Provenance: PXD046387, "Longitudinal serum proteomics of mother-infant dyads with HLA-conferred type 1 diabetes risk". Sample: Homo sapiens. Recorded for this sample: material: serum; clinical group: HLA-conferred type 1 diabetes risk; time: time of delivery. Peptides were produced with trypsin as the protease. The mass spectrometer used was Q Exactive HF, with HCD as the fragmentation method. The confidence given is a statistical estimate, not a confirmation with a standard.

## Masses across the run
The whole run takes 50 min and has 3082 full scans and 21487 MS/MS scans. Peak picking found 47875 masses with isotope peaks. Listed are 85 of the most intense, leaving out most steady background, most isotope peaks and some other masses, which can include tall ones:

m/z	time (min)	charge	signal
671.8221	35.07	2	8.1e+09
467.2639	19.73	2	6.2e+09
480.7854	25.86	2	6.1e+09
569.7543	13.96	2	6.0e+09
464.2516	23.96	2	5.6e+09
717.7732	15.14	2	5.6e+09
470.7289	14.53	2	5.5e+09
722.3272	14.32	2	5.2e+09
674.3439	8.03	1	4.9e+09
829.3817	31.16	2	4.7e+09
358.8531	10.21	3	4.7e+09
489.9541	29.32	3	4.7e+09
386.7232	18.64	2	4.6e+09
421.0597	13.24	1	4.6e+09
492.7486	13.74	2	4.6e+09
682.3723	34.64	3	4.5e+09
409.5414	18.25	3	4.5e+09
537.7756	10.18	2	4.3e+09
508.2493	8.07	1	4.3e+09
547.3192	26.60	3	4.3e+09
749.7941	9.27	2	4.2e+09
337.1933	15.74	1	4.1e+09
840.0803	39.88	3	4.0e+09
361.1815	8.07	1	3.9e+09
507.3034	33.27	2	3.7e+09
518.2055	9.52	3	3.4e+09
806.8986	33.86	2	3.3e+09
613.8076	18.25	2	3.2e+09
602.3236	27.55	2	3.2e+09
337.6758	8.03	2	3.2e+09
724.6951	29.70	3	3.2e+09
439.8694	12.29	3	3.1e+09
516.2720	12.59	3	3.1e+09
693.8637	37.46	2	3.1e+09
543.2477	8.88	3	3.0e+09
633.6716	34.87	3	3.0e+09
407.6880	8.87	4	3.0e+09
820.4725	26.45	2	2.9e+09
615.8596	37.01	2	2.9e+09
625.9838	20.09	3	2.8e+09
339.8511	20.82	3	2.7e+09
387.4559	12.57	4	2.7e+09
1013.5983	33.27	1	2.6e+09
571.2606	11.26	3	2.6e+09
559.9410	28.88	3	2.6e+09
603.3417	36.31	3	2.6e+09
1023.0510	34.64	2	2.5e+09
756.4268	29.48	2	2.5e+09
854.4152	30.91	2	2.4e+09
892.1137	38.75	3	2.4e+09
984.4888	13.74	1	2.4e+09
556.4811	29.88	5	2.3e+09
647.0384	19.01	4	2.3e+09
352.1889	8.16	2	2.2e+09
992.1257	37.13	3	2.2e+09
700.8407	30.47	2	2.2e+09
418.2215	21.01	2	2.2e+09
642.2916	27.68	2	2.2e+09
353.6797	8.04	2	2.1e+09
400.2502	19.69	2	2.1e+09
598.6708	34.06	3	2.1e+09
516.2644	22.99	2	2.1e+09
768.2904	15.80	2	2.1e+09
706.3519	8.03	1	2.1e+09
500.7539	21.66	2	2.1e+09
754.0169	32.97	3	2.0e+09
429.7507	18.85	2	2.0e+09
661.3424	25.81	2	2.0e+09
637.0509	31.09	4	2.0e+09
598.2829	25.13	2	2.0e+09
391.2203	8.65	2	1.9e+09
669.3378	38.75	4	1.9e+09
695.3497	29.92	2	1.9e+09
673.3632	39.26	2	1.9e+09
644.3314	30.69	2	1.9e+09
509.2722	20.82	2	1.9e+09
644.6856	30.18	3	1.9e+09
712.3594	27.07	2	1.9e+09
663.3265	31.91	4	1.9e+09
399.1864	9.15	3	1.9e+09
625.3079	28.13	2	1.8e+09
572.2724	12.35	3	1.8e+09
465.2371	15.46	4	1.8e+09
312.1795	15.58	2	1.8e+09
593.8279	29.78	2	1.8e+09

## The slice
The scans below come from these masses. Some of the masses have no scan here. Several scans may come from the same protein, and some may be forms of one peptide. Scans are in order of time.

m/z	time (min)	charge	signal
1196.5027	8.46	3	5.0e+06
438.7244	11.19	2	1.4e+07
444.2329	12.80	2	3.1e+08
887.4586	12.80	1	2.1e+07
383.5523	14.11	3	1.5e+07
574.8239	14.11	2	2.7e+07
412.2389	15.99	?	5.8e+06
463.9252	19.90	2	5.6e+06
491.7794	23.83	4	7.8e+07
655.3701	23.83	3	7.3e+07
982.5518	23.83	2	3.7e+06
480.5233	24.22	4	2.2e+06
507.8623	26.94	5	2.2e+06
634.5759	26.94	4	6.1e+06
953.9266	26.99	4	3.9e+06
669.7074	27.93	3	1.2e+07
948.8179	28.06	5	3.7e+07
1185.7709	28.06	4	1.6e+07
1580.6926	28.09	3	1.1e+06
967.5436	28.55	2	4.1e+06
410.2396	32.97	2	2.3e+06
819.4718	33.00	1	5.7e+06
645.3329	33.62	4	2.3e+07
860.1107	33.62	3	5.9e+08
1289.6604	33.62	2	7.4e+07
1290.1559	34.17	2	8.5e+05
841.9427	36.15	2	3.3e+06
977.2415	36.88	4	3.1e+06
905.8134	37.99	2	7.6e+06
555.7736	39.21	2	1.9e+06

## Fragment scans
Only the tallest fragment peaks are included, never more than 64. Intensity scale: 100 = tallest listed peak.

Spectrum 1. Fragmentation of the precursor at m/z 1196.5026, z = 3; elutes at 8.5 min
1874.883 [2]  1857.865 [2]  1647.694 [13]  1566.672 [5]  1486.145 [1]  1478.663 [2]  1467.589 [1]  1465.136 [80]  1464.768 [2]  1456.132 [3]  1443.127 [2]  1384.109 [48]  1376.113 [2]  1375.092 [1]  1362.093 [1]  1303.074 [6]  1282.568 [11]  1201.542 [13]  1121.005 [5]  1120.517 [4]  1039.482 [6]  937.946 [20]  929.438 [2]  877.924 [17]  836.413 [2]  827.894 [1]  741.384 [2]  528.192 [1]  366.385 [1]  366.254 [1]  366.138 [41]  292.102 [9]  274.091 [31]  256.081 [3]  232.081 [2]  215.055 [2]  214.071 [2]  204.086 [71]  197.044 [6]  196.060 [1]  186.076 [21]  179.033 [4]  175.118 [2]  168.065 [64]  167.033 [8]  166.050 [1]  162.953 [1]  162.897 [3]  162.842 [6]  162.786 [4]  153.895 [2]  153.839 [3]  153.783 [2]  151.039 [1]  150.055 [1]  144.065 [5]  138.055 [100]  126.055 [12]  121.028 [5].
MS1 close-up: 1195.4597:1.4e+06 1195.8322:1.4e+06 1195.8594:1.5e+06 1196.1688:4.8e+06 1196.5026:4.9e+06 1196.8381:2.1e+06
Likeliest peptide: unidentified

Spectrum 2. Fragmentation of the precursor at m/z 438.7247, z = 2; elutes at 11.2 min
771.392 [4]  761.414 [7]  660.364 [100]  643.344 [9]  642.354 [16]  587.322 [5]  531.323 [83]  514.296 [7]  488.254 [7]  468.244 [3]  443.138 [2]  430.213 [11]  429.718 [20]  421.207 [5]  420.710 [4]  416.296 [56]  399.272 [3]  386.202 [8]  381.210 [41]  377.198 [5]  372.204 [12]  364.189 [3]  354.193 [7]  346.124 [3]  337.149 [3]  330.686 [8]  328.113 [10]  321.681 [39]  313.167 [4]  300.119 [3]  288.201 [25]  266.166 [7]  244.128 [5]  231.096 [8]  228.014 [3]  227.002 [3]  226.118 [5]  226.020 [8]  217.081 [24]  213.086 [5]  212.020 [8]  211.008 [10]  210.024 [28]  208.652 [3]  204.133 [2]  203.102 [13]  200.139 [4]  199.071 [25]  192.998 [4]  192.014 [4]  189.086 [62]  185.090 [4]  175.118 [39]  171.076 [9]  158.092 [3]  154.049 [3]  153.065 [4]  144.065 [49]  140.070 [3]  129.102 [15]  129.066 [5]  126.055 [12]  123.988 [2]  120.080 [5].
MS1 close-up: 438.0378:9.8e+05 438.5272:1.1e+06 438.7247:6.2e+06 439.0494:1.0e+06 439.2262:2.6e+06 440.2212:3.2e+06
Likeliest peptide: DTEDKLR
Estimated probability: 0.99
From: Angiotensinogen (AGT, P01019) (or a close relative)
Marked peaks:
771.392 [4][?]  761.414 [7][y6]  660.364 [100][y5]  643.344 [9][y5-NH3]  642.354 [16][y5-H2O]  587.322 [5][?]  531.323 [83][y4]  514.296 [7][y4-NH3]  488.254 [7][?]  468.244 [3][?]  443.138 [2][b4-H2O]  430.213 [11][parent-NH3^2+]  429.718 [20][parent-H2O^2+]  421.207 [5][?]  420.710 [4][?]  416.296 [56][y3]  399.272 [3][y3-NH3]  386.202 [8][?]  381.210 [41][y6^2+]  377.198 [5][?]  372.204 [12][y6-H2O^2+]  364.189 [3][?]  354.193 [7][?]  346.124 [3][b3]  337.149 [3][?]  330.686 [8][y5^2+]  328.113 [10][b3-H2O]  321.681 [39][y5-H2O^2+]  313.167 [4][?]  300.119 [3][?]  288.201 [25][y2]  266.166 [7][y4^2+]  244.128 [5][internal DK]  231.096 [8][internal TE]  228.014 [3][?]  227.002 [3][?]  226.118 [5][?]  226.020 [8][?]  217.081 [24][b2]  213.086 [5][internal TE-H2O]  212.020 [8][?]  211.008 [10][?]  210.024 [28][?]  208.652 [3][?]  204.133 [2][?]  203.102 [13][internal TE-CO]  200.139 [4][?]  199.071 [25][b2-H2O]  192.998 [4][?]  192.014 [4][?]  189.086 [62][a2]  185.090 [4][?]  175.118 [39][y1]  171.076 [9][?]  158.092 [3][y1-NH3]  154.049 [3][?]  153.065 [4][?]  144.065 [49][?]  140.070 [3][?]  129.102 [15][?]  129.066 [5][?]  126.055 [12][?]  123.988 [2][?]  120.080 [5][?].

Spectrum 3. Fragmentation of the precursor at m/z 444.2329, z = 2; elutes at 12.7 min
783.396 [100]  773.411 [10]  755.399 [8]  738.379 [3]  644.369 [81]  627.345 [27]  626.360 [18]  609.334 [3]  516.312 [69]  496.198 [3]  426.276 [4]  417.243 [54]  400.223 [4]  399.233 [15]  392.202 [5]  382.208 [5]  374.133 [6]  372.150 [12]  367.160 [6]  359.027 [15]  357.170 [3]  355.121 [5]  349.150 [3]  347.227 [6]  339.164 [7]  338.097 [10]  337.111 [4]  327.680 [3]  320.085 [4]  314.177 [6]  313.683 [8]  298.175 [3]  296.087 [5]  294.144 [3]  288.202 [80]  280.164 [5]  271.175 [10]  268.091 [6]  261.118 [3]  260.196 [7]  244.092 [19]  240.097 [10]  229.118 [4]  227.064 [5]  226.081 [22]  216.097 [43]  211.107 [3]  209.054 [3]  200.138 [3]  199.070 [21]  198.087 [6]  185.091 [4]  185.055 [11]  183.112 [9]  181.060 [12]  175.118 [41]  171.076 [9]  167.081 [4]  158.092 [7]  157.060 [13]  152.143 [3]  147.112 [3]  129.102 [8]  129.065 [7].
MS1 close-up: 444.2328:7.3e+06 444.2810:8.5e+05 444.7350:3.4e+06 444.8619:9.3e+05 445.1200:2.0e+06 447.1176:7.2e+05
Likeliest peptide: NEQVEIR
Estimated probability: 0.99
From: Complement C3 (C3, P01024)
Marked peaks:
783.396 [100][?]  773.411 [10][y6]  755.399 [8][y6-H2O]  738.379 [3][?]  644.369 [81][y5]  627.345 [27][y5-NH3]  626.360 [18][y5-H2O]  609.334 [3][?]  516.312 [69][y4]  496.198 [3][?]  426.276 [4][?]  417.243 [54][y3]  400.223 [4][?]  399.233 [15][y3-H2O]  392.202 [5][?]  382.208 [5][?]  374.133 [6][?]  372.150 [12][b3]  367.160 [6][?]  359.027 [15][?]  357.170 [3][?]  355.121 [5][b3-NH3]  349.150 [3][?]  347.227 [6][?]  339.164 [7][?]  338.097 [10][?]  337.111 [4][?]  327.680 [3][?]  320.085 [4][?]  314.177 [6][y5-NH3^2+]  313.683 [8][y5-H2O^2+]  298.175 [3][?]  296.087 [5][?]  294.144 [3][?]  288.202 [80][y2]  280.164 [5][?]  271.175 [10][y2-NH3]  268.091 [6][?]  261.118 [3][?]  260.196 [7][?]  244.092 [19][b2]  240.097 [10][?]  229.118 [4][internal VE]  227.064 [5][b2-NH3]  226.081 [22][b2-H2O]  216.097 [43][a2]  211.107 [3][internal VE-H2O]  209.054 [3][?]  200.138 [3][?]  199.070 [21][?]  198.087 [6][?]  185.091 [4][?]  185.055 [11][?]  183.112 [9][?]  181.060 [12][?]  175.118 [41][y1]  171.076 [9][?]  167.081 [4][?]  158.092 [7][y1-NH3]  157.060 [13][?]  152.143 [3][?]  147.112 [3][?]  129.102 [8][?]  129.065 [7][?].

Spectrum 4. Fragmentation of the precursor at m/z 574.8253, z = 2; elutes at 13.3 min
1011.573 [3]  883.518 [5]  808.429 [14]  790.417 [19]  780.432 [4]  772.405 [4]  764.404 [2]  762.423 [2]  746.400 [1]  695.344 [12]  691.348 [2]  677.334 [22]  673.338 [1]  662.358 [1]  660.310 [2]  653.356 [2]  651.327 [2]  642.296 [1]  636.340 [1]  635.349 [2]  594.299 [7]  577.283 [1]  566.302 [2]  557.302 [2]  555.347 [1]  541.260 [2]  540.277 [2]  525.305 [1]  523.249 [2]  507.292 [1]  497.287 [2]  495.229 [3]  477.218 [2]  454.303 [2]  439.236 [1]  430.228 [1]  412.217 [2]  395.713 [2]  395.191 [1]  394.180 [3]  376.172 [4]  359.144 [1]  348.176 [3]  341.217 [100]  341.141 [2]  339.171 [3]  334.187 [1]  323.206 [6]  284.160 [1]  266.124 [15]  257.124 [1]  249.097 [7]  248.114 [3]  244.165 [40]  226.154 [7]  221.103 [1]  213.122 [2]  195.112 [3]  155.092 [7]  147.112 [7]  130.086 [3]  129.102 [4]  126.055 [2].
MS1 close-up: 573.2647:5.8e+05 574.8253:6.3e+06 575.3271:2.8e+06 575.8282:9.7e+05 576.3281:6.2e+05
Likeliest peptide: HQQTVTIPPK
Estimated probability: 0.99
From: Complement C3 (C3, P01024)
Marked peaks:
1011.573 [3][y9]  883.518 [5][y8]  808.429 [14][b7]  790.417 [19][b7-H2O]  780.432 [4][a7]  772.405 [4][?]  764.404 [2][?]  762.423 [2][?]  746.400 [1][?]  695.344 [12][b6]  691.348 [2][?]  677.334 [22][b6-H2O]  673.338 [1][?]  662.358 [1][?]  660.310 [2][?]  653.356 [2][?]  651.327 [2][?]  642.296 [1][?]  636.340 [1][?]  635.349 [2][?]  594.299 [7][b5]  577.283 [1][?]  566.302 [2][a5]  557.302 [2][?]  555.347 [1][y5]  541.260 [2][?]  540.277 [2][?]  525.305 [1][?]  523.249 [2][?]  507.292 [1][?]  497.287 [2][y9-H2O^2+]  495.229 [3][b4]  477.218 [2][b4-H2O]  454.303 [2][y4]  439.236 [1][?]  430.228 [1][internal QTVT]  412.217 [2][?]  395.713 [2][b7-H2O^2+]  395.191 [1][?]  394.180 [3][b3]  376.172 [4][b3-H2O]  359.144 [1][?]  348.176 [3][b6^2+]  341.217 [100][y3]  341.141 [2][?]  339.171 [3][b6-H2O^2+]  334.187 [1][?]  323.206 [6][y3-H2O]  284.160 [1][?]  266.124 [15][b2]  257.124 [1][internal QQ]  249.097 [7][b2-NH3]  248.114 [3][b2-H2O]  244.165 [40][y2]  226.154 [7][y2-H2O]  221.103 [1][?]  213.122 [2][?]  195.112 [3][internal PP]  155.092 [7][?]  147.112 [7][y1]  130.086 [3][y1-NH3]  129.102 [4][y1-H2O]  126.055 [2][?].

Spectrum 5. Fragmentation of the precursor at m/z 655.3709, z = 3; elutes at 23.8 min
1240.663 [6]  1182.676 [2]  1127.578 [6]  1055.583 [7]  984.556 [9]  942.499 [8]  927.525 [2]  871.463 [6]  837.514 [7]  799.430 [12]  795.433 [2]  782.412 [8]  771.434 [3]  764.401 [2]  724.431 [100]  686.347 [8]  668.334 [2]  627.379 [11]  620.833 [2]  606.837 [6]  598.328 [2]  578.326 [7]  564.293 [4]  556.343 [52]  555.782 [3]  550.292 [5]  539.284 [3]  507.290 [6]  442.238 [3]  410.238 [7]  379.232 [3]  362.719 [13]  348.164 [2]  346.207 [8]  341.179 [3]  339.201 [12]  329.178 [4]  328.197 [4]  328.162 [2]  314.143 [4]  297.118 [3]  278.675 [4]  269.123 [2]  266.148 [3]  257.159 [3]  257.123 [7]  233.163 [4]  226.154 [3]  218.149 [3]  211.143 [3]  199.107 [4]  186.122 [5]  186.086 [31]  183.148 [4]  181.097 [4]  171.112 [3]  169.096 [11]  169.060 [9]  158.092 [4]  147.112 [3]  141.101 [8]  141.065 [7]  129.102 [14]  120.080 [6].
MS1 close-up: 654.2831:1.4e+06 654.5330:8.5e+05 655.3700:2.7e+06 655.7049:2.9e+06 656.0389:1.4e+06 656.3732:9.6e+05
Likeliest peptide: ANAGKPKDPTFIPAPIQAK
Estimated probability: 0.99
From: Angiotensinogen (AGT, P01019)
Marked peaks:
1240.663 [6][b12]  1182.676 [2][y11]  1127.578 [6][b11]  1055.583 [7][?]  984.556 [9][?]  942.499 [8][?]  927.525 [2][?]  871.463 [6][?]  837.514 [7][y8]  799.430 [12][?]  795.433 [2][?]  782.412 [8][b8]  771.434 [3][?]  764.401 [2][b8-H2O]  724.431 [100][y7]  686.347 [8][internal PKDPTF]  668.334 [2][?]  627.379 [11][y6]  620.833 [2][b12^2+]  606.837 [6][?]  598.328 [2][?]  578.326 [7][internal PAPIQA]  564.293 [4][b11^2+]  556.343 [52][y5]  555.782 [3][b11-NH3^2+]  550.292 [5][?]  539.284 [3][?]  507.290 [6][internal PAPIQ]  442.238 [3][b5]  410.238 [7][internal APIQ]  379.232 [3][internal IPAP]  362.719 [13][y7^2+]  348.164 [2][?]  346.207 [8][y3]  341.179 [3][internal PKD]  339.201 [12][internal PIQ]  329.178 [4][y3-NH3]  328.197 [4][y3-H2O]  328.162 [2][?]  314.143 [4][b4]  297.118 [3][b4-NH3]  278.675 [4][y5^2+]  269.123 [2][?]  266.148 [3][internal PAP]  257.159 [3][internal AGK]  257.123 [7][b3]  233.163 [4][?]  226.154 [3][internal KP]  218.149 [3][y2]  211.143 [3][internal IP]  199.107 [4][internal PT]  186.122 [5][internal GK]  186.086 [31][b2]  183.148 [4][internal IP-CO]  181.097 [4][internal PT-H2O]  171.112 [3][internal PT-CO]  169.096 [11][internal PA]  169.060 [9][b2-NH3]  158.092 [4][a2]  147.112 [3][y1]  141.101 [8][internal PA-CO]  141.065 [7][?]  129.102 [14][y1-H2O]  120.080 [6][immonium F].

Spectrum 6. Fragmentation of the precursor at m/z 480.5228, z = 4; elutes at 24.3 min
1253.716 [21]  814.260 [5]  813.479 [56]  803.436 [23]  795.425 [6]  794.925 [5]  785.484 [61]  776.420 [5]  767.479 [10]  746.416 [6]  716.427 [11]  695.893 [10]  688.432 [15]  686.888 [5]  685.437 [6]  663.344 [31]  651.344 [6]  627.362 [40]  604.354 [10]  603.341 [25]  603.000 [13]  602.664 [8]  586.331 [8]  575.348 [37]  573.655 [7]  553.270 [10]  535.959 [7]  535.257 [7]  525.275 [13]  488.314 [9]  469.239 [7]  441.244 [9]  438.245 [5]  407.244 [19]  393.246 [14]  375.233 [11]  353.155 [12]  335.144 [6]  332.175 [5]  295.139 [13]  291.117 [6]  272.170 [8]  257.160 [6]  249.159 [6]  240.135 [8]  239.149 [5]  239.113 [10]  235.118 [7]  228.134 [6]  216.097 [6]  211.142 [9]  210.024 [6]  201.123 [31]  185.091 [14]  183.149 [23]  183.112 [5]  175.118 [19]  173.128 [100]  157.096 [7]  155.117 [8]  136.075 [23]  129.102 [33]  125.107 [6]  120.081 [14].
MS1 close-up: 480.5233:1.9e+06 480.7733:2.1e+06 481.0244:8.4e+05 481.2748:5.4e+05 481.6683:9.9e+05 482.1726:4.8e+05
Likeliest peptide: LSINTHPS(+27.99)QKPLSITVR
Estimated probability: 0.75
Competing matches: LSINTHPSQK(+27.99)PLSITVR (0.05); LSINTHPSQKPLS(+27.99)ITVR (0.05)
The site of the modification is ambiguous.
From: Complement C3 (C3, P01024)
Marked peaks (first sequence):
1253.716 [21][y11]  814.260 [5][?]  813.479 [56][?]  803.436 [23][y14^2+]  795.425 [6][y14-NH3^2+ M+1]  794.925 [5][y14-NH3^2+]  785.484 [61][y7]  776.420 [5][?]  767.479 [10][y7-H2O]  746.416 [6][y13^2+]  716.427 [11][?]  695.893 [10][y12^2+]  688.432 [15][y6]  686.888 [5][y12-H2O^2+]  685.437 [6][?]  663.344 [31][?]  651.344 [6][?]  627.362 [40][y11^2+]  604.354 [10][?]  603.341 [25][?]  603.000 [13][y16^3+ M+1]  602.664 [8][y16^3+]  586.331 [8][?]  575.348 [37][y5]  573.655 [7][y15^3+]  553.270 [10][?]  535.959 [7][y14^3+]  535.257 [7][?]  525.275 [13][?]  488.314 [9][y4]  469.239 [7][internal PS(+27.99)QK]  441.244 [9][?]  438.245 [5][?]  407.244 [19][?]  393.246 [14][y7^2+]  375.233 [11][y3]  353.155 [12][internal NTH]  335.144 [6][internal NTH-H2O]  332.175 [5][?]  295.139 [13][?]  291.117 [6][?]  272.170 [8][?]  257.160 [6][y2-NH3]  249.159 [6][?]  240.135 [8][?]  239.149 [5][?]  239.113 [10][internal TH]  235.118 [7][internal HP]  228.134 [6][internal IN]  216.097 [6][internal NT]  211.142 [9][internal PL]  210.024 [6][?]  201.123 [31][b2]  185.091 [14][?]  183.149 [23][internal PL-CO]  183.112 [5][b2-H2O]  175.118 [19][y1]  173.128 [100][a2]  157.096 [7][?]  155.117 [8][?]  136.075 [23][?]  129.102 [33][?]  125.107 [6][?]  120.081 [14][?].

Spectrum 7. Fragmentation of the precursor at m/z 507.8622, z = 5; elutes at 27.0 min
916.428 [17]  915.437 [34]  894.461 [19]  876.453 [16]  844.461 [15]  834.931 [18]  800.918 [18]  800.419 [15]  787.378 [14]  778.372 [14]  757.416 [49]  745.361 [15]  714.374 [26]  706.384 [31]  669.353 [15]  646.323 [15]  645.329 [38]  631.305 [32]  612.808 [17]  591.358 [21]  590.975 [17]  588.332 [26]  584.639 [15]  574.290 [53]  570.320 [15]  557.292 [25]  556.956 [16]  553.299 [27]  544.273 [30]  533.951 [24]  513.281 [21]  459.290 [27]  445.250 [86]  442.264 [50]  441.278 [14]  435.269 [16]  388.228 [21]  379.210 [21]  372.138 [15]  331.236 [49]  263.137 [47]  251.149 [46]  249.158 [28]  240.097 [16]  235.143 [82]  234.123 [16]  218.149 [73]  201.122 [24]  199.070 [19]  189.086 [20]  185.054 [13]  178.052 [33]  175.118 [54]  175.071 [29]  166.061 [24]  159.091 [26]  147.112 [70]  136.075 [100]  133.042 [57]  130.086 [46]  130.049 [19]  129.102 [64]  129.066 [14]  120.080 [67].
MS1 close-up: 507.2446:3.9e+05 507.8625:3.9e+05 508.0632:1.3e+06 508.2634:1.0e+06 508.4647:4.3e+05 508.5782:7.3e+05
Likeliest peptide: VYIHPFHLVIHNESTC(+57.02)EQLAK
Estimated probability: 0.99
From: Angiotensinogen (AGT, P01019)
Marked peaks:
916.428 [17][?]  915.437 [34][?]  894.461 [19][b7]  876.453 [16][b7-H2O]  844.461 [15][?]  834.931 [18][b14-H2O^2+]  800.918 [18][b13^2+ M+1]  800.419 [15][b13^2+]  787.378 [14][?]  778.372 [14][?]  757.416 [49][b6]  745.361 [15][?]  714.374 [26][?]  706.384 [31][?]  669.353 [15][?]  646.323 [15][?]  645.329 [38][?]  631.305 [32][?]  612.808 [17][?]  591.358 [21][?]  590.975 [17][?]  588.332 [26][y5]  584.639 [15][?]  574.290 [53][?]  570.320 [15][y5-H2O]  557.292 [25][?]  556.956 [16][?]  553.299 [27][?]  544.273 [30][?]  533.951 [24][b13^3+]  513.281 [21][b4]  459.290 [27][y4]  445.250 [86][?]  442.264 [50][y4-NH3]  441.278 [14][y4-H2O]  435.269 [16][?]  388.228 [21][?]  379.210 [21][b6^2+]  372.138 [15][?]  331.236 [49][y3]  263.137 [47][b2]  251.149 [46][internal IH]  249.158 [28][?]  240.097 [16][?]  235.143 [82][a2]  234.123 [16][?]  218.149 [73][y2]  201.122 [24][y2-NH3]  199.070 [19][?]  189.086 [20][internal ST]  185.054 [13][?]  178.052 [33][?]  175.118 [54][?]  175.071 [29][?]  166.061 [24][?]  159.091 [26][?]  147.112 [70][y1]  136.075 [100][immonium Y]  133.042 [57][immonium C(cam)]  130.086 [46][y1-NH3]  130.049 [19][?]  129.102 [64][y1-H2O]  129.066 [14][?]  120.080 [67][immonium F].

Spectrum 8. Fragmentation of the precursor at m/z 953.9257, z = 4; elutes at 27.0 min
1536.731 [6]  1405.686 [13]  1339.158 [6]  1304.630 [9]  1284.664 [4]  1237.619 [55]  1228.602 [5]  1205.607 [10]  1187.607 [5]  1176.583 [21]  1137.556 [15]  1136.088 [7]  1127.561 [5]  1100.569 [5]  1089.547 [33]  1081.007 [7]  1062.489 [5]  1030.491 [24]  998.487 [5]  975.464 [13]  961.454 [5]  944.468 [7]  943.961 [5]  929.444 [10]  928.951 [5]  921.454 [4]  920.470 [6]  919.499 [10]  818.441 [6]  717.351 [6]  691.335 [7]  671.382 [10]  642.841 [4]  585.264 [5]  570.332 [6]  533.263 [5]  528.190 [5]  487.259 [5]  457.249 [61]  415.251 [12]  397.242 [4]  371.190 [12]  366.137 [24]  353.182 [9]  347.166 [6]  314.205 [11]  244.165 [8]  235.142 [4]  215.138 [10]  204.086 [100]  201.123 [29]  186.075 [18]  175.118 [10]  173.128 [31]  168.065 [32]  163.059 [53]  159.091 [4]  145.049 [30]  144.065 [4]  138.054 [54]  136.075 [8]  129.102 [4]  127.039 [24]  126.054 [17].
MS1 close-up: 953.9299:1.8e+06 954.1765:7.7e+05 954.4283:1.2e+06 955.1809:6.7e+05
Likeliest peptide: TVLTPATNHM(+15.99)GN(+1540.53)VTFTIPANR via the M+1 peak
Estimated probability: 0.90
From: Complement C3 (C3, P01024)
Marked peaks:
1536.731 [6][?]  1405.686 [13][?]  1339.158 [6][Y2^2+]  1304.630 [9][?]  1284.664 [4][?]  1237.619 [55][Y1^2+]  1228.602 [5][?]  1205.607 [10][?]  1187.607 [5][?]  1176.583 [21][?]  1137.556 [15][?]  1136.088 [7][Y0^2+]  1127.561 [5][?]  1100.569 [5][?]  1089.547 [33][?]  1081.007 [7][?]  1062.489 [5][?]  1030.491 [24][?]  998.487 [5][?]  975.464 [13][?]  961.454 [5][?]  944.468 [7][?]  943.961 [5][?]  929.444 [10][?]  928.951 [5][y17^2+]  921.454 [4][?]  920.470 [6][?]  919.499 [10][y8]  818.441 [6][y7]  717.351 [6][?]  691.335 [7][?]  671.382 [10][y6]  642.841 [4][?]  585.264 [5][?]  570.332 [6][y5]  533.263 [5][b10-NH3^2+]  528.190 [5][Hex2HexNAc]  487.259 [5][?]  457.249 [61][y4]  415.251 [12][b4]  397.242 [4][b4-H2O]  371.190 [12][internal TPAT]  366.137 [24][HexHexNAc]  353.182 [9][?]  347.166 [6][?]  314.205 [11][b3]  244.165 [8][?]  235.142 [4][?]  215.138 [10][internal LT]  204.086 [100][HexNAc]  201.123 [29][b2]  186.075 [18][HexNAc-H2O]  175.118 [10][y1]  173.128 [31][a2]  168.065 [32][HexNAc-2H2O]  163.059 [53][?]  159.091 [4][?]  145.049 [30][?]  144.065 [4][HexNAc fragment]  138.054 [54][HexNAc fragment]  136.075 [8][?]  129.102 [4][?]  127.039 [24][?]  126.054 [17][?].

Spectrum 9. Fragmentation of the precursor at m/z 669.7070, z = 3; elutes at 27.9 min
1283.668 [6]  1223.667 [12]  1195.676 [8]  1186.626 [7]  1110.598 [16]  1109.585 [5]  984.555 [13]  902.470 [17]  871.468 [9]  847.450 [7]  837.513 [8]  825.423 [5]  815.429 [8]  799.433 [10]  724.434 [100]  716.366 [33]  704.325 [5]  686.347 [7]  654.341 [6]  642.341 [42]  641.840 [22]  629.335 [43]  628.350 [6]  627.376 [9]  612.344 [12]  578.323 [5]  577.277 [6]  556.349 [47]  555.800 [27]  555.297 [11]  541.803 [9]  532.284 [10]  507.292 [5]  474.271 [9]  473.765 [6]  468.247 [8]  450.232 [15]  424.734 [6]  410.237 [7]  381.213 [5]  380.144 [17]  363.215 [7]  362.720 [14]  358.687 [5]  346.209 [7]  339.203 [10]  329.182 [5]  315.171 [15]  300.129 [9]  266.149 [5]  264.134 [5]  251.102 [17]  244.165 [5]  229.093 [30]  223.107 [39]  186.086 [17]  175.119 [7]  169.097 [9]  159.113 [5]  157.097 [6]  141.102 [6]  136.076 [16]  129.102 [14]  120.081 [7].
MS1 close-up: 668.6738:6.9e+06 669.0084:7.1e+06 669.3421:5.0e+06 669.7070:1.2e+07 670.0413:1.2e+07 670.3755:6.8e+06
Likeliest peptide: (+43.01)-ANAGKPKDPTFIPAPIQAK
Estimated probability: 0.35
From: Angiotensinogen (AGT, P01019), if the peptide is right
Marked peaks:
1283.668 [6][b12]  1223.667 [12][?]  1195.676 [8][?]  1186.626 [7][?]  1110.598 [16][?]  1109.585 [5][?]  984.555 [13][?]  902.470 [17][?]  871.468 [9][?]  847.450 [7][?]  837.513 [8][y8]  825.423 [5][b8]  815.429 [8][?]  799.433 [10][?]  724.434 [100][y7]  716.366 [33][?]  704.325 [5][?]  686.347 [7][internal PKDPTF]  654.341 [6][?]  642.341 [42][b12^2+]  641.840 [22][?]  629.335 [43][?]  628.350 [6][?]  627.376 [9][y6]  612.344 [12][?]  578.323 [5][?]  577.277 [6][b11-NH3^2+]  556.349 [47][y5]  555.800 [27][?]  555.297 [11][?]  541.803 [9][?]  532.284 [10][?]  507.292 [5][internal PAPIQ]  474.271 [9][?]  473.765 [6][?]  468.247 [8][?]  450.232 [15][?]  424.734 [6][?]  410.237 [7][internal APIQ]  381.213 [5][?]  380.144 [17][?]  363.215 [7][?]  362.720 [14][y7^2+]  358.687 [5][?]  346.209 [7][y3]  339.203 [10][internal PIQ]  329.182 [5][y3-NH3]  315.171 [15][?]  300.129 [9][b3]  266.149 [5][internal PAP]  264.134 [5][?]  251.102 [17][?]  244.165 [5][?]  229.093 [30][b2]  223.107 [39][?]  186.086 [17][?]  175.119 [7][?]  169.097 [9][?]  159.113 [5][?]  157.097 [6][?]  141.102 [6][?]  136.076 [16][?]  129.102 [14][y1-H2O]  120.081 [7][immonium F].

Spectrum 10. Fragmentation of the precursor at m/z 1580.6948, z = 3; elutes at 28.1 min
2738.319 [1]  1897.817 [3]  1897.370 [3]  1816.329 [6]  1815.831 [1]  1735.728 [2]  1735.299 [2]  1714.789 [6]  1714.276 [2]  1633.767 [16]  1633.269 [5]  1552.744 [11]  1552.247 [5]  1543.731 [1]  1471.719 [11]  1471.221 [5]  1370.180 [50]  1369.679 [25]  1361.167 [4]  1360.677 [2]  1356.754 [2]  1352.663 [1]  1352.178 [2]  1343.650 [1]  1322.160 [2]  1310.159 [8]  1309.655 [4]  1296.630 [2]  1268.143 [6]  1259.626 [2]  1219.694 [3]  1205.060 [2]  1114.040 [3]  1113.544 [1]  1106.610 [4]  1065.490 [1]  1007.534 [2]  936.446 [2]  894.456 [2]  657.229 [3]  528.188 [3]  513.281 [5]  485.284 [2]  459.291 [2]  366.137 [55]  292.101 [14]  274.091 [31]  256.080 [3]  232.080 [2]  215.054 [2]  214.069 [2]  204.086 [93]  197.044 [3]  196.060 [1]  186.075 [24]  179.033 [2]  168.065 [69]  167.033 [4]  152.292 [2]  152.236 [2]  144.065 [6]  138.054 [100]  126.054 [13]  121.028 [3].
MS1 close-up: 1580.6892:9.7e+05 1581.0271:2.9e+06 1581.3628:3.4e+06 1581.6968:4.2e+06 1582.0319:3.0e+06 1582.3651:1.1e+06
Likeliest peptide: VYIHPFHLVIHN(+2204.77)ESTC(+57.02)EQLAK
Estimated probability: 0.90
From: Angiotensinogen (AGT, P01019)
Marked peaks:
2738.319 [1][?]  1897.817 [3][?]  1897.370 [3][?]  1816.329 [6][?]  1815.831 [1][?]  1735.728 [2][?]  1735.299 [2][?]  1714.789 [6][?]  1714.276 [2][?]  1633.767 [16][Y4^2+ M+1]  1633.269 [5][Y4^2+]  1552.744 [11][Y3^2+ M+1]  1552.247 [5][Y3^2+]  1543.731 [1][?]  1471.719 [11][Y2^2+ M+1]  1471.221 [5][Y2^2+]  1370.180 [50][Y1^2+ M+1]  1369.679 [25][Y1^2+]  1361.167 [4][?]  1360.677 [2][?]  1356.754 [2][b11]  1352.663 [1][?]  1352.178 [2][?]  1343.650 [1][?]  1322.160 [2][?]  1310.159 [8][?]  1309.655 [4][?]  1296.630 [2][?]  1268.143 [6][Y0^2+]  1259.626 [2][?]  1219.694 [3][b10]  1205.060 [2][?]  1114.040 [3][?]  1113.544 [1][?]  1106.610 [4][b9]  1065.490 [1][y9]  1007.534 [2][b8]  936.446 [2][y8]  894.456 [2][b7]  657.229 [3][HexHexNAcNeuAc]  528.188 [3][Hex2HexNAc]  513.281 [5][b4]  485.284 [2][a4]  459.291 [2][y4]  366.137 [55][HexHexNAc]  292.101 [14][NeuAc]  274.091 [31][NeuAc-H2O]  256.080 [3][?]  232.080 [2][?]  215.054 [2][?]  214.069 [2][?]  204.086 [93][HexNAc]  197.044 [3][?]  196.060 [1][?]  186.075 [24][HexNAc-H2O]  179.033 [2][?]  168.065 [69][HexNAc-2H2O]  167.033 [4][?]  152.292 [2][?]  152.236 [2][?]  144.065 [6][HexNAc fragment]  138.054 [100][HexNAc fragment]  126.054 [13][?]  121.028 [3][?].

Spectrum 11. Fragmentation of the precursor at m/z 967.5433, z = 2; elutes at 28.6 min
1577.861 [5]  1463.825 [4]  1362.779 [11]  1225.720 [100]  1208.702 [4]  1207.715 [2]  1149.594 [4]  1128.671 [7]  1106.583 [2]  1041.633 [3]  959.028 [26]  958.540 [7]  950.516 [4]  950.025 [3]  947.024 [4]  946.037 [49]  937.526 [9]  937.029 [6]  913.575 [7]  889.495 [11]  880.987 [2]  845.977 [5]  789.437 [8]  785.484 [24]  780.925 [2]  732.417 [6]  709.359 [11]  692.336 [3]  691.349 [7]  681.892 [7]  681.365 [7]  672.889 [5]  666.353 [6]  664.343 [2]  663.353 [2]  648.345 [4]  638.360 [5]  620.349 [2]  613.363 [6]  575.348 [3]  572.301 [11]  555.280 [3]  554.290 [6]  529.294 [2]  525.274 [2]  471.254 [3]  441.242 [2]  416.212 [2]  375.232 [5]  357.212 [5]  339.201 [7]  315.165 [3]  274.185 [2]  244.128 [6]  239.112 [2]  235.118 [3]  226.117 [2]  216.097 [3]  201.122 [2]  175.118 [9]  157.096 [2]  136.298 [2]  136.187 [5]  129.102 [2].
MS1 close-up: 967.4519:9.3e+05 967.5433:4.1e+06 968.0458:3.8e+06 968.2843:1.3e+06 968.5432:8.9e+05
Likeliest peptide: (+43.01)-LSINTHPSQKPLSITVR
Estimated probability: 0.75
From: Complement C3 (C3, P01024), if the peptide is right
Marked peaks:
1577.861 [5][y14]  1463.825 [4][y13]  1362.779 [11][y12]  1225.720 [100][y11]  1208.702 [4][y11-NH3]  1207.715 [2][y11-H2O]  1149.594 [4][b10]  1128.671 [7][y10]  1106.583 [2][?]  1041.633 [3][y9]  959.028 [26][parent-NH3^2+]  958.540 [7][parent-H2O^2+]  950.516 [4][?]  950.025 [3][?]  947.024 [4][?]  946.037 [49][?]  937.526 [9][?]  937.029 [6][?]  913.575 [7][y8]  889.495 [11][y16^2+]  880.987 [2][y16-NH3^2+]  845.977 [5][y15^2+]  789.437 [8][y14^2+]  785.484 [24][y7]  780.925 [2][y14-NH3^2+]  732.417 [6][y13^2+]  709.359 [11][b6]  692.336 [3][b6-NH3]  691.349 [7][b6-H2O]  681.892 [7][y12^2+]  681.365 [7][a6]  672.889 [5][y12-H2O^2+]  666.353 [6][?]  664.343 [2][?]  663.353 [2][?]  648.345 [4][?]  638.360 [5][?]  620.349 [2][?]  613.363 [6][y11^2+]  575.348 [3][y5]  572.301 [11][b5]  555.280 [3][b5-NH3]  554.290 [6][b5-H2O]  529.294 [2][?]  525.274 [2][?]  471.254 [3][b4]  441.242 [2][internal PSQK]  416.212 [2][internal SINT]  375.232 [5][y3]  357.212 [5][b3]  339.201 [7][b3-H2O]  315.165 [3][internal SIN]  274.185 [2][y2]  244.128 [6][b2]  239.112 [2][internal TH]  235.118 [3][internal HP]  226.117 [2][b2-H2O]  216.097 [3][internal NT]  201.122 [2][internal SI]  175.118 [9][y1]  157.096 [2][b1]  136.298 [2][?]  136.187 [5][?]  129.102 [2][a1].

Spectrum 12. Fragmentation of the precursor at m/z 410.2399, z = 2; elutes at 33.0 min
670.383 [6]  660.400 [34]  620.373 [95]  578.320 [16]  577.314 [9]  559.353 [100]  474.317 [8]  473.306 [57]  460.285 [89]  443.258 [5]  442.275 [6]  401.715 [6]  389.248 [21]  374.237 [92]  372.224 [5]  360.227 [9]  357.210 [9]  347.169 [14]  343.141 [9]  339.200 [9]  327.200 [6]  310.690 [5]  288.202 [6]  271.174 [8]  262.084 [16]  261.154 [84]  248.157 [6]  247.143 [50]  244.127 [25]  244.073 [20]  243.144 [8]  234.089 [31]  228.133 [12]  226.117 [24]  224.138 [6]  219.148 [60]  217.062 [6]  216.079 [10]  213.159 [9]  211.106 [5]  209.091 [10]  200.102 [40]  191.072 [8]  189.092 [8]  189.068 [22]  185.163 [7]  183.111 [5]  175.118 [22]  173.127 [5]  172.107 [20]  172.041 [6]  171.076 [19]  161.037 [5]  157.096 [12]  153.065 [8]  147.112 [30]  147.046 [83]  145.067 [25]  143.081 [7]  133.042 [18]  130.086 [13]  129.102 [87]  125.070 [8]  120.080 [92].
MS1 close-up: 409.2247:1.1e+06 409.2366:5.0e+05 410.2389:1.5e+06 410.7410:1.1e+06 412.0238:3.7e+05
Likeliest peptide: (+43.01)-GVFVLNK
Estimated probability: 0.85
From: Complement C3 (C3, P01024)
Marked peaks:
670.383 [6][?]  660.400 [34][?]  620.373 [95][y5]  578.320 [16][?]  577.314 [9][?]  559.353 [100][?]  474.317 [8][?]  473.306 [57][y4]  460.285 [89][?]  443.258 [5][?]  442.275 [6][?]  401.715 [6][?]  389.248 [21][?]  374.237 [92][y3]  372.224 [5][?]  360.227 [9][y6^2+]  357.210 [9][y3-NH3]  347.169 [14][b3]  343.141 [9][?]  339.200 [9][?]  327.200 [6][internal VLN]  310.690 [5][y5^2+]  288.202 [6][?]  271.174 [8][?]  262.084 [16][?]  261.154 [84][y2]  248.157 [6][?]  247.143 [50][?]  244.127 [25][y2-NH3]  244.073 [20][?]  243.144 [8][y2-H2O]  234.089 [31][?]  228.133 [12][?]  226.117 [24][?]  224.138 [6][?]  219.148 [60][?]  217.062 [6][?]  216.079 [10][?]  213.159 [9][?]  211.106 [5][?]  209.091 [10][?]  200.102 [40][b2]  191.072 [8][?]  189.092 [8][?]  189.068 [22][?]  185.163 [7][?]  183.111 [5][?]  175.118 [22][?]  173.127 [5][?]  172.107 [20][a2]  172.041 [6][?]  171.076 [19][?]  161.037 [5][?]  157.096 [12][?]  153.065 [8][?]  147.112 [30][y1]  147.046 [83][?]  145.067 [25][?]  143.081 [7][?]  133.042 [18][?]  130.086 [13][y1-NH3]  129.102 [87][y1-H2O]  125.070 [8][?]  120.080 [92][immonium F].

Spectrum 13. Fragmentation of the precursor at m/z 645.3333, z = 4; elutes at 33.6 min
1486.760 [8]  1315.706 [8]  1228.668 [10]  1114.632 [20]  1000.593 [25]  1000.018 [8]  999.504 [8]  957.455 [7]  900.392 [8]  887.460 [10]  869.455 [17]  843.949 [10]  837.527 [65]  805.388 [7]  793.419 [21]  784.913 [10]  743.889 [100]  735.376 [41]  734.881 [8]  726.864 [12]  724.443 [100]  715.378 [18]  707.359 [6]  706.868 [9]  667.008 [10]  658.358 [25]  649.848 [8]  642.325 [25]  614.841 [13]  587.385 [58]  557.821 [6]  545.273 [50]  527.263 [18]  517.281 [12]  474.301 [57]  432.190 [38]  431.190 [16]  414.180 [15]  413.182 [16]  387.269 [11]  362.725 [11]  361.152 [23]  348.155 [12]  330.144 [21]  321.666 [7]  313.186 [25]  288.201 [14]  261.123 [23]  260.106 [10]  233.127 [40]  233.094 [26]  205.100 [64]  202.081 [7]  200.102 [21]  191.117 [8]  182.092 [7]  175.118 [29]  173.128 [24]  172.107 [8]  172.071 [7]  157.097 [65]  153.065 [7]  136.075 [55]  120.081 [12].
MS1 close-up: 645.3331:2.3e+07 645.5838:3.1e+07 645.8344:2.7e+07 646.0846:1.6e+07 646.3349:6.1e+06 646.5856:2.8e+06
Likeliest peptide: TMQALPYSTVGNSNNYLHLSVLR
Estimated probability: 0.99
From: Complement C3 (C3, P01024)
Marked peaks:
1486.760 [8][y13]  1315.706 [8][y11]  1228.668 [10][y10]  1114.632 [20][y9]  1000.593 [25][y8]  1000.018 [8][?]  999.504 [8][?]  957.455 [7][?]  900.392 [8][?]  887.460 [10][y16^2+]  869.455 [17][?]  843.949 [10][y15^2+]  837.527 [65][y7]  805.388 [7][b7]  793.419 [21][y14^2+]  784.913 [10][y14-NH3^2+]  743.889 [100][y13^2+]  735.376 [41][y13-NH3^2+]  734.881 [8][y13-H2O^2+]  726.864 [12][?]  724.443 [100][y6]  715.378 [18][y12^2+]  707.359 [6][?]  706.868 [9][y12-NH3^2+]  667.008 [10][?]  658.358 [25][y11^2+]  649.848 [8][y11-NH3^2+]  642.325 [25][b6]  614.841 [13][y10^2+]  587.385 [58][y5]  557.821 [6][y9^2+]  545.273 [50][b5]  527.263 [18][b5-H2O]  517.281 [12][a5]  474.301 [57][y4]  432.190 [38][b4]  431.190 [16][?]  414.180 [15][b4-H2O]  413.182 [16][?]  387.269 [11][y3]  362.725 [11][y6^2+]  361.152 [23][b3]  348.155 [12][internal PYS]  330.144 [21][internal PYS-H2O]  321.666 [7][?]  313.186 [25][internal QAL]  288.201 [14][y2]  261.123 [23][internal PY]  260.106 [10][internal MQ]  233.127 [40][internal PY-CO]  233.094 [26][b2]  205.100 [64][a2]  202.081 [7][internal NS]  200.102 [21][internal QA]  191.117 [8][?]  182.092 [7][?]  175.118 [29][y1]  173.128 [24][?]  172.107 [8][internal QA-CO]  172.071 [7][internal GN]  157.097 [65][internal VG]  153.065 [7][?]  136.075 [55][immonium Y]  120.081 [12][?].

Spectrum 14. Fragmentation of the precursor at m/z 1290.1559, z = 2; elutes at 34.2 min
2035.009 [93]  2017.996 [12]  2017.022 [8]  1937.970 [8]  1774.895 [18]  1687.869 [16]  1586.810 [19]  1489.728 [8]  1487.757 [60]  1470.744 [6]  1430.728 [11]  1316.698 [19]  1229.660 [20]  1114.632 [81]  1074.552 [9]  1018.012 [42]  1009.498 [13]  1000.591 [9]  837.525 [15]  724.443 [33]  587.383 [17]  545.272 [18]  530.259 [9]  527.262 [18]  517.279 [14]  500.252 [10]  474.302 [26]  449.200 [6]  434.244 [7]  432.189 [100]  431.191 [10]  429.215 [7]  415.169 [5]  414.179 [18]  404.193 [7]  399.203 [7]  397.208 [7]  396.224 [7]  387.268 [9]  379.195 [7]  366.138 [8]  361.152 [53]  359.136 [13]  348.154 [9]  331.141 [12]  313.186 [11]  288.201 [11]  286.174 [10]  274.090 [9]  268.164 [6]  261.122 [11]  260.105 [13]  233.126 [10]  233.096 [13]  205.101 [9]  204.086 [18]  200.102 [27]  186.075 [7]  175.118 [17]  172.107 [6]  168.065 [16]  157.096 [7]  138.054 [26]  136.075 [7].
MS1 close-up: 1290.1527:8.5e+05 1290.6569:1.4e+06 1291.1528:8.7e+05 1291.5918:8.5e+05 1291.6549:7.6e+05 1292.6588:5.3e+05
Against scan 13, this peptide measures about 0.99 Da heavier. Recurring here: scan 13's y2, y3, y4, y5, y6, y7, y8 and y9. Shifted by that mass: scan 13's y10 to 1229.660, y11 to 1316.698, y13 to 1487.757.
Likeliest peptide: TMQALPYSTVGNSN(+0.98)NYLHLSVLR
Estimated probability: 0.99
From: Complement C3 (C3, P01024)
Marked peaks:
2035.009 [93][y18]  2017.996 [12][y18-NH3]  2017.022 [8][y18-H2O]  1937.970 [8][y17]  1774.895 [18][y16]  1687.869 [16][y15]  1586.810 [19][y14]  1489.728 [8][?]  1487.757 [60][y13]  1470.744 [6][?]  1430.728 [11][y12]  1316.698 [19][y11]  1229.660 [20][y10]  1114.632 [81][y9]  1074.552 [9][y19^2+]  1018.012 [42][y18^2+]  1009.498 [13][y18-NH3^2+]  1000.591 [9][y8]  837.525 [15][y7]  724.443 [33][y6]  587.383 [17][y5]  545.272 [18][b5]  530.259 [9][?]  527.262 [18][b5-H2O]  517.279 [14][a5]  500.252 [10][?]  474.302 [26][y4]  449.200 [6][internal PYST]  434.244 [7][?]  432.189 [100][b4]  431.191 [10][?]  429.215 [7][?]  415.169 [5][?]  414.179 [18][b4-H2O]  404.193 [7][a4]  399.203 [7][?]  397.208 [7][?]  396.224 [7][?]  387.268 [9][y3]  379.195 [7][?]  366.138 [8][?]  361.152 [53][b3]  359.136 [13][?]  348.154 [9][internal PYS]  331.141 [12][internal MQA]  313.186 [11][internal QAL]  288.201 [11][y2]  286.174 [10][?]  274.090 [9][?]  268.164 [6][?]  261.122 [11][internal PY]  260.105 [13][internal MQ]  233.126 [10][internal PY-CO]  233.096 [13][b2]  205.101 [9][a2]  204.086 [18][?]  200.102 [27][internal QA]  186.075 [7][?]  175.118 [17][y1]  172.107 [6][internal QA-CO]  168.065 [16][?]  157.096 [7][internal VG]  138.054 [26][?]  136.075 [7][immonium Y].

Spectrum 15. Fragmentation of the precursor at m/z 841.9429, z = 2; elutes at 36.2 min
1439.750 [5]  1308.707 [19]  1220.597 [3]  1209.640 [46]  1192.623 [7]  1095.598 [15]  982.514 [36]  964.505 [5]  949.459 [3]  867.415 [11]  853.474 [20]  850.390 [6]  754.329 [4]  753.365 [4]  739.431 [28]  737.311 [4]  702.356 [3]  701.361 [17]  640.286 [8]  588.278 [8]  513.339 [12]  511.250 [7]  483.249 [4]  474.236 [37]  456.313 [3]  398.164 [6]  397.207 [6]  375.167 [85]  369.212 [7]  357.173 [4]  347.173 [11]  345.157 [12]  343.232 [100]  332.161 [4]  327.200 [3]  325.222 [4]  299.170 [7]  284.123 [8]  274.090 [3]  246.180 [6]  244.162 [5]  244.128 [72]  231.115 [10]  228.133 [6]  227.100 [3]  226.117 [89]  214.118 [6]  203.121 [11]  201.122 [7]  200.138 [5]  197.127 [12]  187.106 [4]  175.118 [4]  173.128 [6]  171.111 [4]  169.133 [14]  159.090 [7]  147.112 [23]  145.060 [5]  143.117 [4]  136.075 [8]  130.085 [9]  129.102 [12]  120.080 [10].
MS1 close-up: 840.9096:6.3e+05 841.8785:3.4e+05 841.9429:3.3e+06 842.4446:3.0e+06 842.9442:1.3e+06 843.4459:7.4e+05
Likeliest peptide: (+43.01)-TVMVNIENPEGIPVK
Estimated probability: 0.90
From: Complement C3 (C3, P01024)
Marked peaks:
1439.750 [5][y13]  1308.707 [19][y12]  1220.597 [3][?]  1209.640 [46][y11]  1192.623 [7][y11-NH3]  1095.598 [15][y10]  982.514 [36][y9]  964.505 [5][y9-H2O]  949.459 [3][?]  867.415 [11][?]  853.474 [20][y8]  850.390 [6][?]  754.329 [4][?]  753.365 [4][?]  739.431 [28][y7]  737.311 [4][?]  702.356 [3][?]  701.361 [17][b6]  640.286 [8][?]  588.278 [8][b5]  513.339 [12][y5]  511.250 [7][?]  483.249 [4][y9-NH3^2+]  474.236 [37][b4]  456.313 [3][y4]  398.164 [6][internal NPEG]  397.207 [6][internal PEGI]  375.167 [85][b3]  369.212 [7][?]  357.173 [4][internal NIE]  347.173 [11][a3]  345.157 [12][internal MVN]  343.232 [100][y3]  332.161 [4][?]  327.200 [3][internal VNI]  325.222 [4][y3-H2O]  299.170 [7][?]  284.123 [8][internal PEG]  274.090 [3][?]  246.180 [6][y2]  244.162 [5][?]  244.128 [72][b2]  231.115 [10][internal VM]  228.133 [6][internal NI]  227.100 [3][internal PE]  226.117 [89][b2-H2O]  214.118 [6][internal VN]  203.121 [11][internal VM-CO]  201.122 [7][?]  200.138 [5][internal NI-CO]  197.127 [12][internal PV]  187.106 [4][?]  175.118 [4][?]  173.128 [6][?]  171.111 [4][internal GI]  169.133 [14][internal PV-CO]  159.090 [7][?]  147.112 [23][y1]  145.060 [5][b1]  143.117 [4][internal GI-CO]  136.075 [8][?]  130.085 [9][y1-NH3]  129.102 [12][y1-H2O]  120.080 [10][?].

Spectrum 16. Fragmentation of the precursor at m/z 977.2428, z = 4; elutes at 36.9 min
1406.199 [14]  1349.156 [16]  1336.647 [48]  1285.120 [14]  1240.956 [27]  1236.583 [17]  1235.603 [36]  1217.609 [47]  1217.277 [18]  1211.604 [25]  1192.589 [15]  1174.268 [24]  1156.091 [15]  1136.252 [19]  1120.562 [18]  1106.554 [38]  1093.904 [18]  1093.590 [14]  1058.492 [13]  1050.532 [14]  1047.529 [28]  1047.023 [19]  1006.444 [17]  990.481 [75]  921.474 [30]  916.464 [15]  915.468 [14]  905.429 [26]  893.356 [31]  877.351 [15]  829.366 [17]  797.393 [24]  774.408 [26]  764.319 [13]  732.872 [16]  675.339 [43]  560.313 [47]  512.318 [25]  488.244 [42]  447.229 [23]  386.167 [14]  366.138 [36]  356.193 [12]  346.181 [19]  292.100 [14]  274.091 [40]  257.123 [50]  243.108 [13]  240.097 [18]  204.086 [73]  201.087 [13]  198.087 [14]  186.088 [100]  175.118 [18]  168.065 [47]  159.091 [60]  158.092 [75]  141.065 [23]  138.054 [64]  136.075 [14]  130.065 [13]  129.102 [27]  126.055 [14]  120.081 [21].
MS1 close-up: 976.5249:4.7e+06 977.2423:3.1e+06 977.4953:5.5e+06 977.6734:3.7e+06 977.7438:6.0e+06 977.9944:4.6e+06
Likeliest peptide: NAAENGAIQNLIKEEAFLGITDEKTEGQFVDLTGNR
Estimated probability: 0.99
From: Mannose-binding protein C (MBL2, P11226)
Marked peaks:
1406.199 [14][?]  1349.156 [16][y24^2+]  1336.647 [48][y12]  1285.120 [14][y23^2+]  1240.956 [27][y34^3+]  1236.583 [17][?]  1235.603 [36][y11]  1217.609 [47][y33^3+ M+1]  1217.277 [18][y33^3+]  1211.604 [25][y22-H2O^2+]  1192.589 [15][b12-NH3]  1174.268 [24][y32^3+]  1156.091 [15][?]  1136.252 [19][y31^3+]  1120.562 [18][y20^2+]  1106.554 [38][y10]  1093.904 [18][?]  1093.590 [14][?]  1058.492 [13][?]  1050.532 [14][?]  1047.529 [28][y19^2+ M+1]  1047.023 [19][y19^2+]  1006.444 [17][?]  990.481 [75][y18^2+]  921.474 [30][y8]  916.464 [15][?]  915.468 [14][?]  905.429 [26][y16^2+]  893.356 [31][?]  877.351 [15][?]  829.366 [17][?]  797.393 [24][y14^2+]  774.408 [26][y7]  764.319 [13][?]  732.872 [16][y13^2+]  675.339 [43][y6]  560.313 [47][y5]  512.318 [25][?]  488.244 [42][?]  447.229 [23][y4]  386.167 [14][b4]  366.138 [36][?]  356.193 [12][internal IQN]  346.181 [19][y3]  292.100 [14][?]  274.091 [40][?]  257.123 [50][b3]  243.108 [13][internal QN]  240.097 [18][b3-NH3]  204.086 [73][?]  201.087 [13][internal AE]  198.087 [14][?]  186.088 [100][b2]  175.118 [18][y1]  168.065 [47][?]  159.091 [60][?]  158.092 [75][a2]  141.065 [23][?]  138.054 [64][?]  136.075 [14][?]  130.065 [13][?]  129.102 [27][?]  126.055 [14][?]  120.081 [21][immonium F].

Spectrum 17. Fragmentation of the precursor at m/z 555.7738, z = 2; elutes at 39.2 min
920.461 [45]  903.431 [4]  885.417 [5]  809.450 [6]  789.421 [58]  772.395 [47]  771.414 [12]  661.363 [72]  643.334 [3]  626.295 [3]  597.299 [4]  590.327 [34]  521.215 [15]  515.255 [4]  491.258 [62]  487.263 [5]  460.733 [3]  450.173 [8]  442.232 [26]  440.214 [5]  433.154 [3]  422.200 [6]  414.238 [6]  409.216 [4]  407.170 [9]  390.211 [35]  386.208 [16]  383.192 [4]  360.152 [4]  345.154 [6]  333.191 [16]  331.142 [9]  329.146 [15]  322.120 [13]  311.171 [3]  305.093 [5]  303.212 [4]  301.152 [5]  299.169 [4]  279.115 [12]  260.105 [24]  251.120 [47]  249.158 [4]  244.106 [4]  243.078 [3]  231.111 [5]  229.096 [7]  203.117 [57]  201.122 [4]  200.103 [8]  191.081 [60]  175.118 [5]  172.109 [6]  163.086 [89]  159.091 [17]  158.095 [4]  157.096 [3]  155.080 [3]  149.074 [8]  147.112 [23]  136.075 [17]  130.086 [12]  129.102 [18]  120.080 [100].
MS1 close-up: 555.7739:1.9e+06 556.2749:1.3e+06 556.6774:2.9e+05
Likeliest peptide: (+43.01)-FMQAVTGWK
Estimated probability: 0.85
From: Angiotensinogen (AGT, P01019)
Marked peaks:
920.461 [45][y8]  903.431 [4][y8-NH3]  885.417 [5][?]  809.450 [6][?]  789.421 [58][y7]  772.395 [47][y7-NH3]  771.414 [12][y7-H2O]  661.363 [72][y6]  643.334 [3][?]  626.295 [3][?]  597.299 [4][?]  590.327 [34][y5]  521.215 [15][b4]  515.255 [4][?]  491.258 [62][y4]  487.263 [5][?]  460.733 [3][y8^2+]  450.173 [8][b3]  442.232 [26][?]  440.214 [5][?]  433.154 [3][b3-NH3]  422.200 [6][?]  414.238 [6][?]  409.216 [4][?]  407.170 [9][?]  390.211 [35][y3]  386.208 [16][y7-H2O^2+]  383.192 [4][?]  360.152 [4][?]  345.154 [6][internal TGW]  333.191 [16][y2]  331.142 [9][internal MQA]  329.146 [15][?]  322.120 [13][b2]  311.171 [3][?]  305.093 [5][?]  303.212 [4][?]  301.152 [5][?]  299.169 [4][internal QAV]  279.115 [12][?]  260.105 [24][internal MQ]  251.120 [47][?]  249.158 [4][?]  244.106 [4][internal GW]  243.078 [3][?]  231.111 [5][?]  229.096 [7][?]  203.117 [57][?]  201.122 [4][internal VT]  200.103 [8][internal QA]  191.081 [60][b1]  175.118 [5][?]  172.109 [6][?]  163.086 [89][a1]  159.091 [17][immonium W]  158.095 [4][?]  157.096 [3][?]  155.080 [3][?]  149.074 [8][?]  147.112 [23][y1]  136.075 [17][?]  130.086 [12][y1-NH3]  129.102 [18][y1-H2O]  120.080 [100][immonium F].

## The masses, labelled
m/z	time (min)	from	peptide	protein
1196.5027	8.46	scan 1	no label	-
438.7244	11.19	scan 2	DTEDKLR	AGT (or a close relative)
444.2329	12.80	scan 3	NEQVEIR	C3
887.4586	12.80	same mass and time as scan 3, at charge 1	NEQVEIR	C3
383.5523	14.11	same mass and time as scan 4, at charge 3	HQQTVTIPPK	C3
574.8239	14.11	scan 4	HQQTVTIPPK	C3
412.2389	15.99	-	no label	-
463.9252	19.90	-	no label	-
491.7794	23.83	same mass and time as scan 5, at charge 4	ANAGKPKDPTFIPAPIQAK	AGT
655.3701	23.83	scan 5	ANAGKPKDPTFIPAPIQAK	AGT
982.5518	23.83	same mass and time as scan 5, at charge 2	ANAGKPKDPTFIPAPIQAK	AGT
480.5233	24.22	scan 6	LSINTHPS(+27.99)QKPLSITVR (site uncertain)	C3
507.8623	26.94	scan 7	VYIHPFHLVIHNESTC(+57.02)EQLAK	AGT
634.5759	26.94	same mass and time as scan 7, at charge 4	VYIHPFHLVIHNESTC(+57.02)EQLAK	AGT
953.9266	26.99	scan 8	TVLTPATNHM(+15.99)GN(+1540.53)VTFTIPANR via the M+1 peak	C3
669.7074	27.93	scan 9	(+43.01)-ANAGKPKDPTFIPAPIQAK (only a guess)	AGT, if the peptide is right
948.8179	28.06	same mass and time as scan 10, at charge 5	VYIHPFHLVIHN(+2204.77)ESTC(+57.02)EQLAK	AGT
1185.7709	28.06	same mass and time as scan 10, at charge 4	VYIHPFHLVIHN(+2204.77)ESTC(+57.02)EQLAK	AGT
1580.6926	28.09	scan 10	VYIHPFHLVIHN(+2204.77)ESTC(+57.02)EQLAK	AGT
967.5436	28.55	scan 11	(+43.01)-LSINTHPSQKPLSITVR (uncertain)	C3, if the peptide is right
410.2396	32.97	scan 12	(+43.01)-GVFVLNK	C3
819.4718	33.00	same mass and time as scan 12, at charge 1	(+43.01)-GVFVLNK	C3
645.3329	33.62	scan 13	TMQALPYSTVGNSNNYLHLSVLR	C3
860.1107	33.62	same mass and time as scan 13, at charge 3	TMQALPYSTVGNSNNYLHLSVLR	C3
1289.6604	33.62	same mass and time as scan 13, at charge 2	TMQALPYSTVGNSNNYLHLSVLR	C3
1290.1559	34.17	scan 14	TMQALPYSTVGNSN(+0.98)NYLHLSVLR	C3
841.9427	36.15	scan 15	(+43.01)-TVMVNIENPEGIPVK	C3
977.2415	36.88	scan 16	NAAENGAIQNLIKEEAFLGITDEKTEGQFVDLTGNR	MBL2
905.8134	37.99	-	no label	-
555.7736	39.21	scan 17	(+43.01)-FMQAVTGWK	AGT

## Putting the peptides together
- Scans 2, 5, 7, 10 and 17: 4 peptides of Angiotensinogen (AGT, P01019). These scans cover residues 27-66, 87-93 and 245-253 of its 476 residues. 1 of the peptides could also come from a close relative. Scan 9 may belong here too.
- Scans 3, 4, 6, 8, 12, 13, 14 and 15: 7 peptides of Complement C3 (C3, P01024). These scans cover residues 74-94, 162-176, 409-425, 440-462, 601-607, 842-848 and 882-891 of its 1663 residues. Scan 11 may belong here too.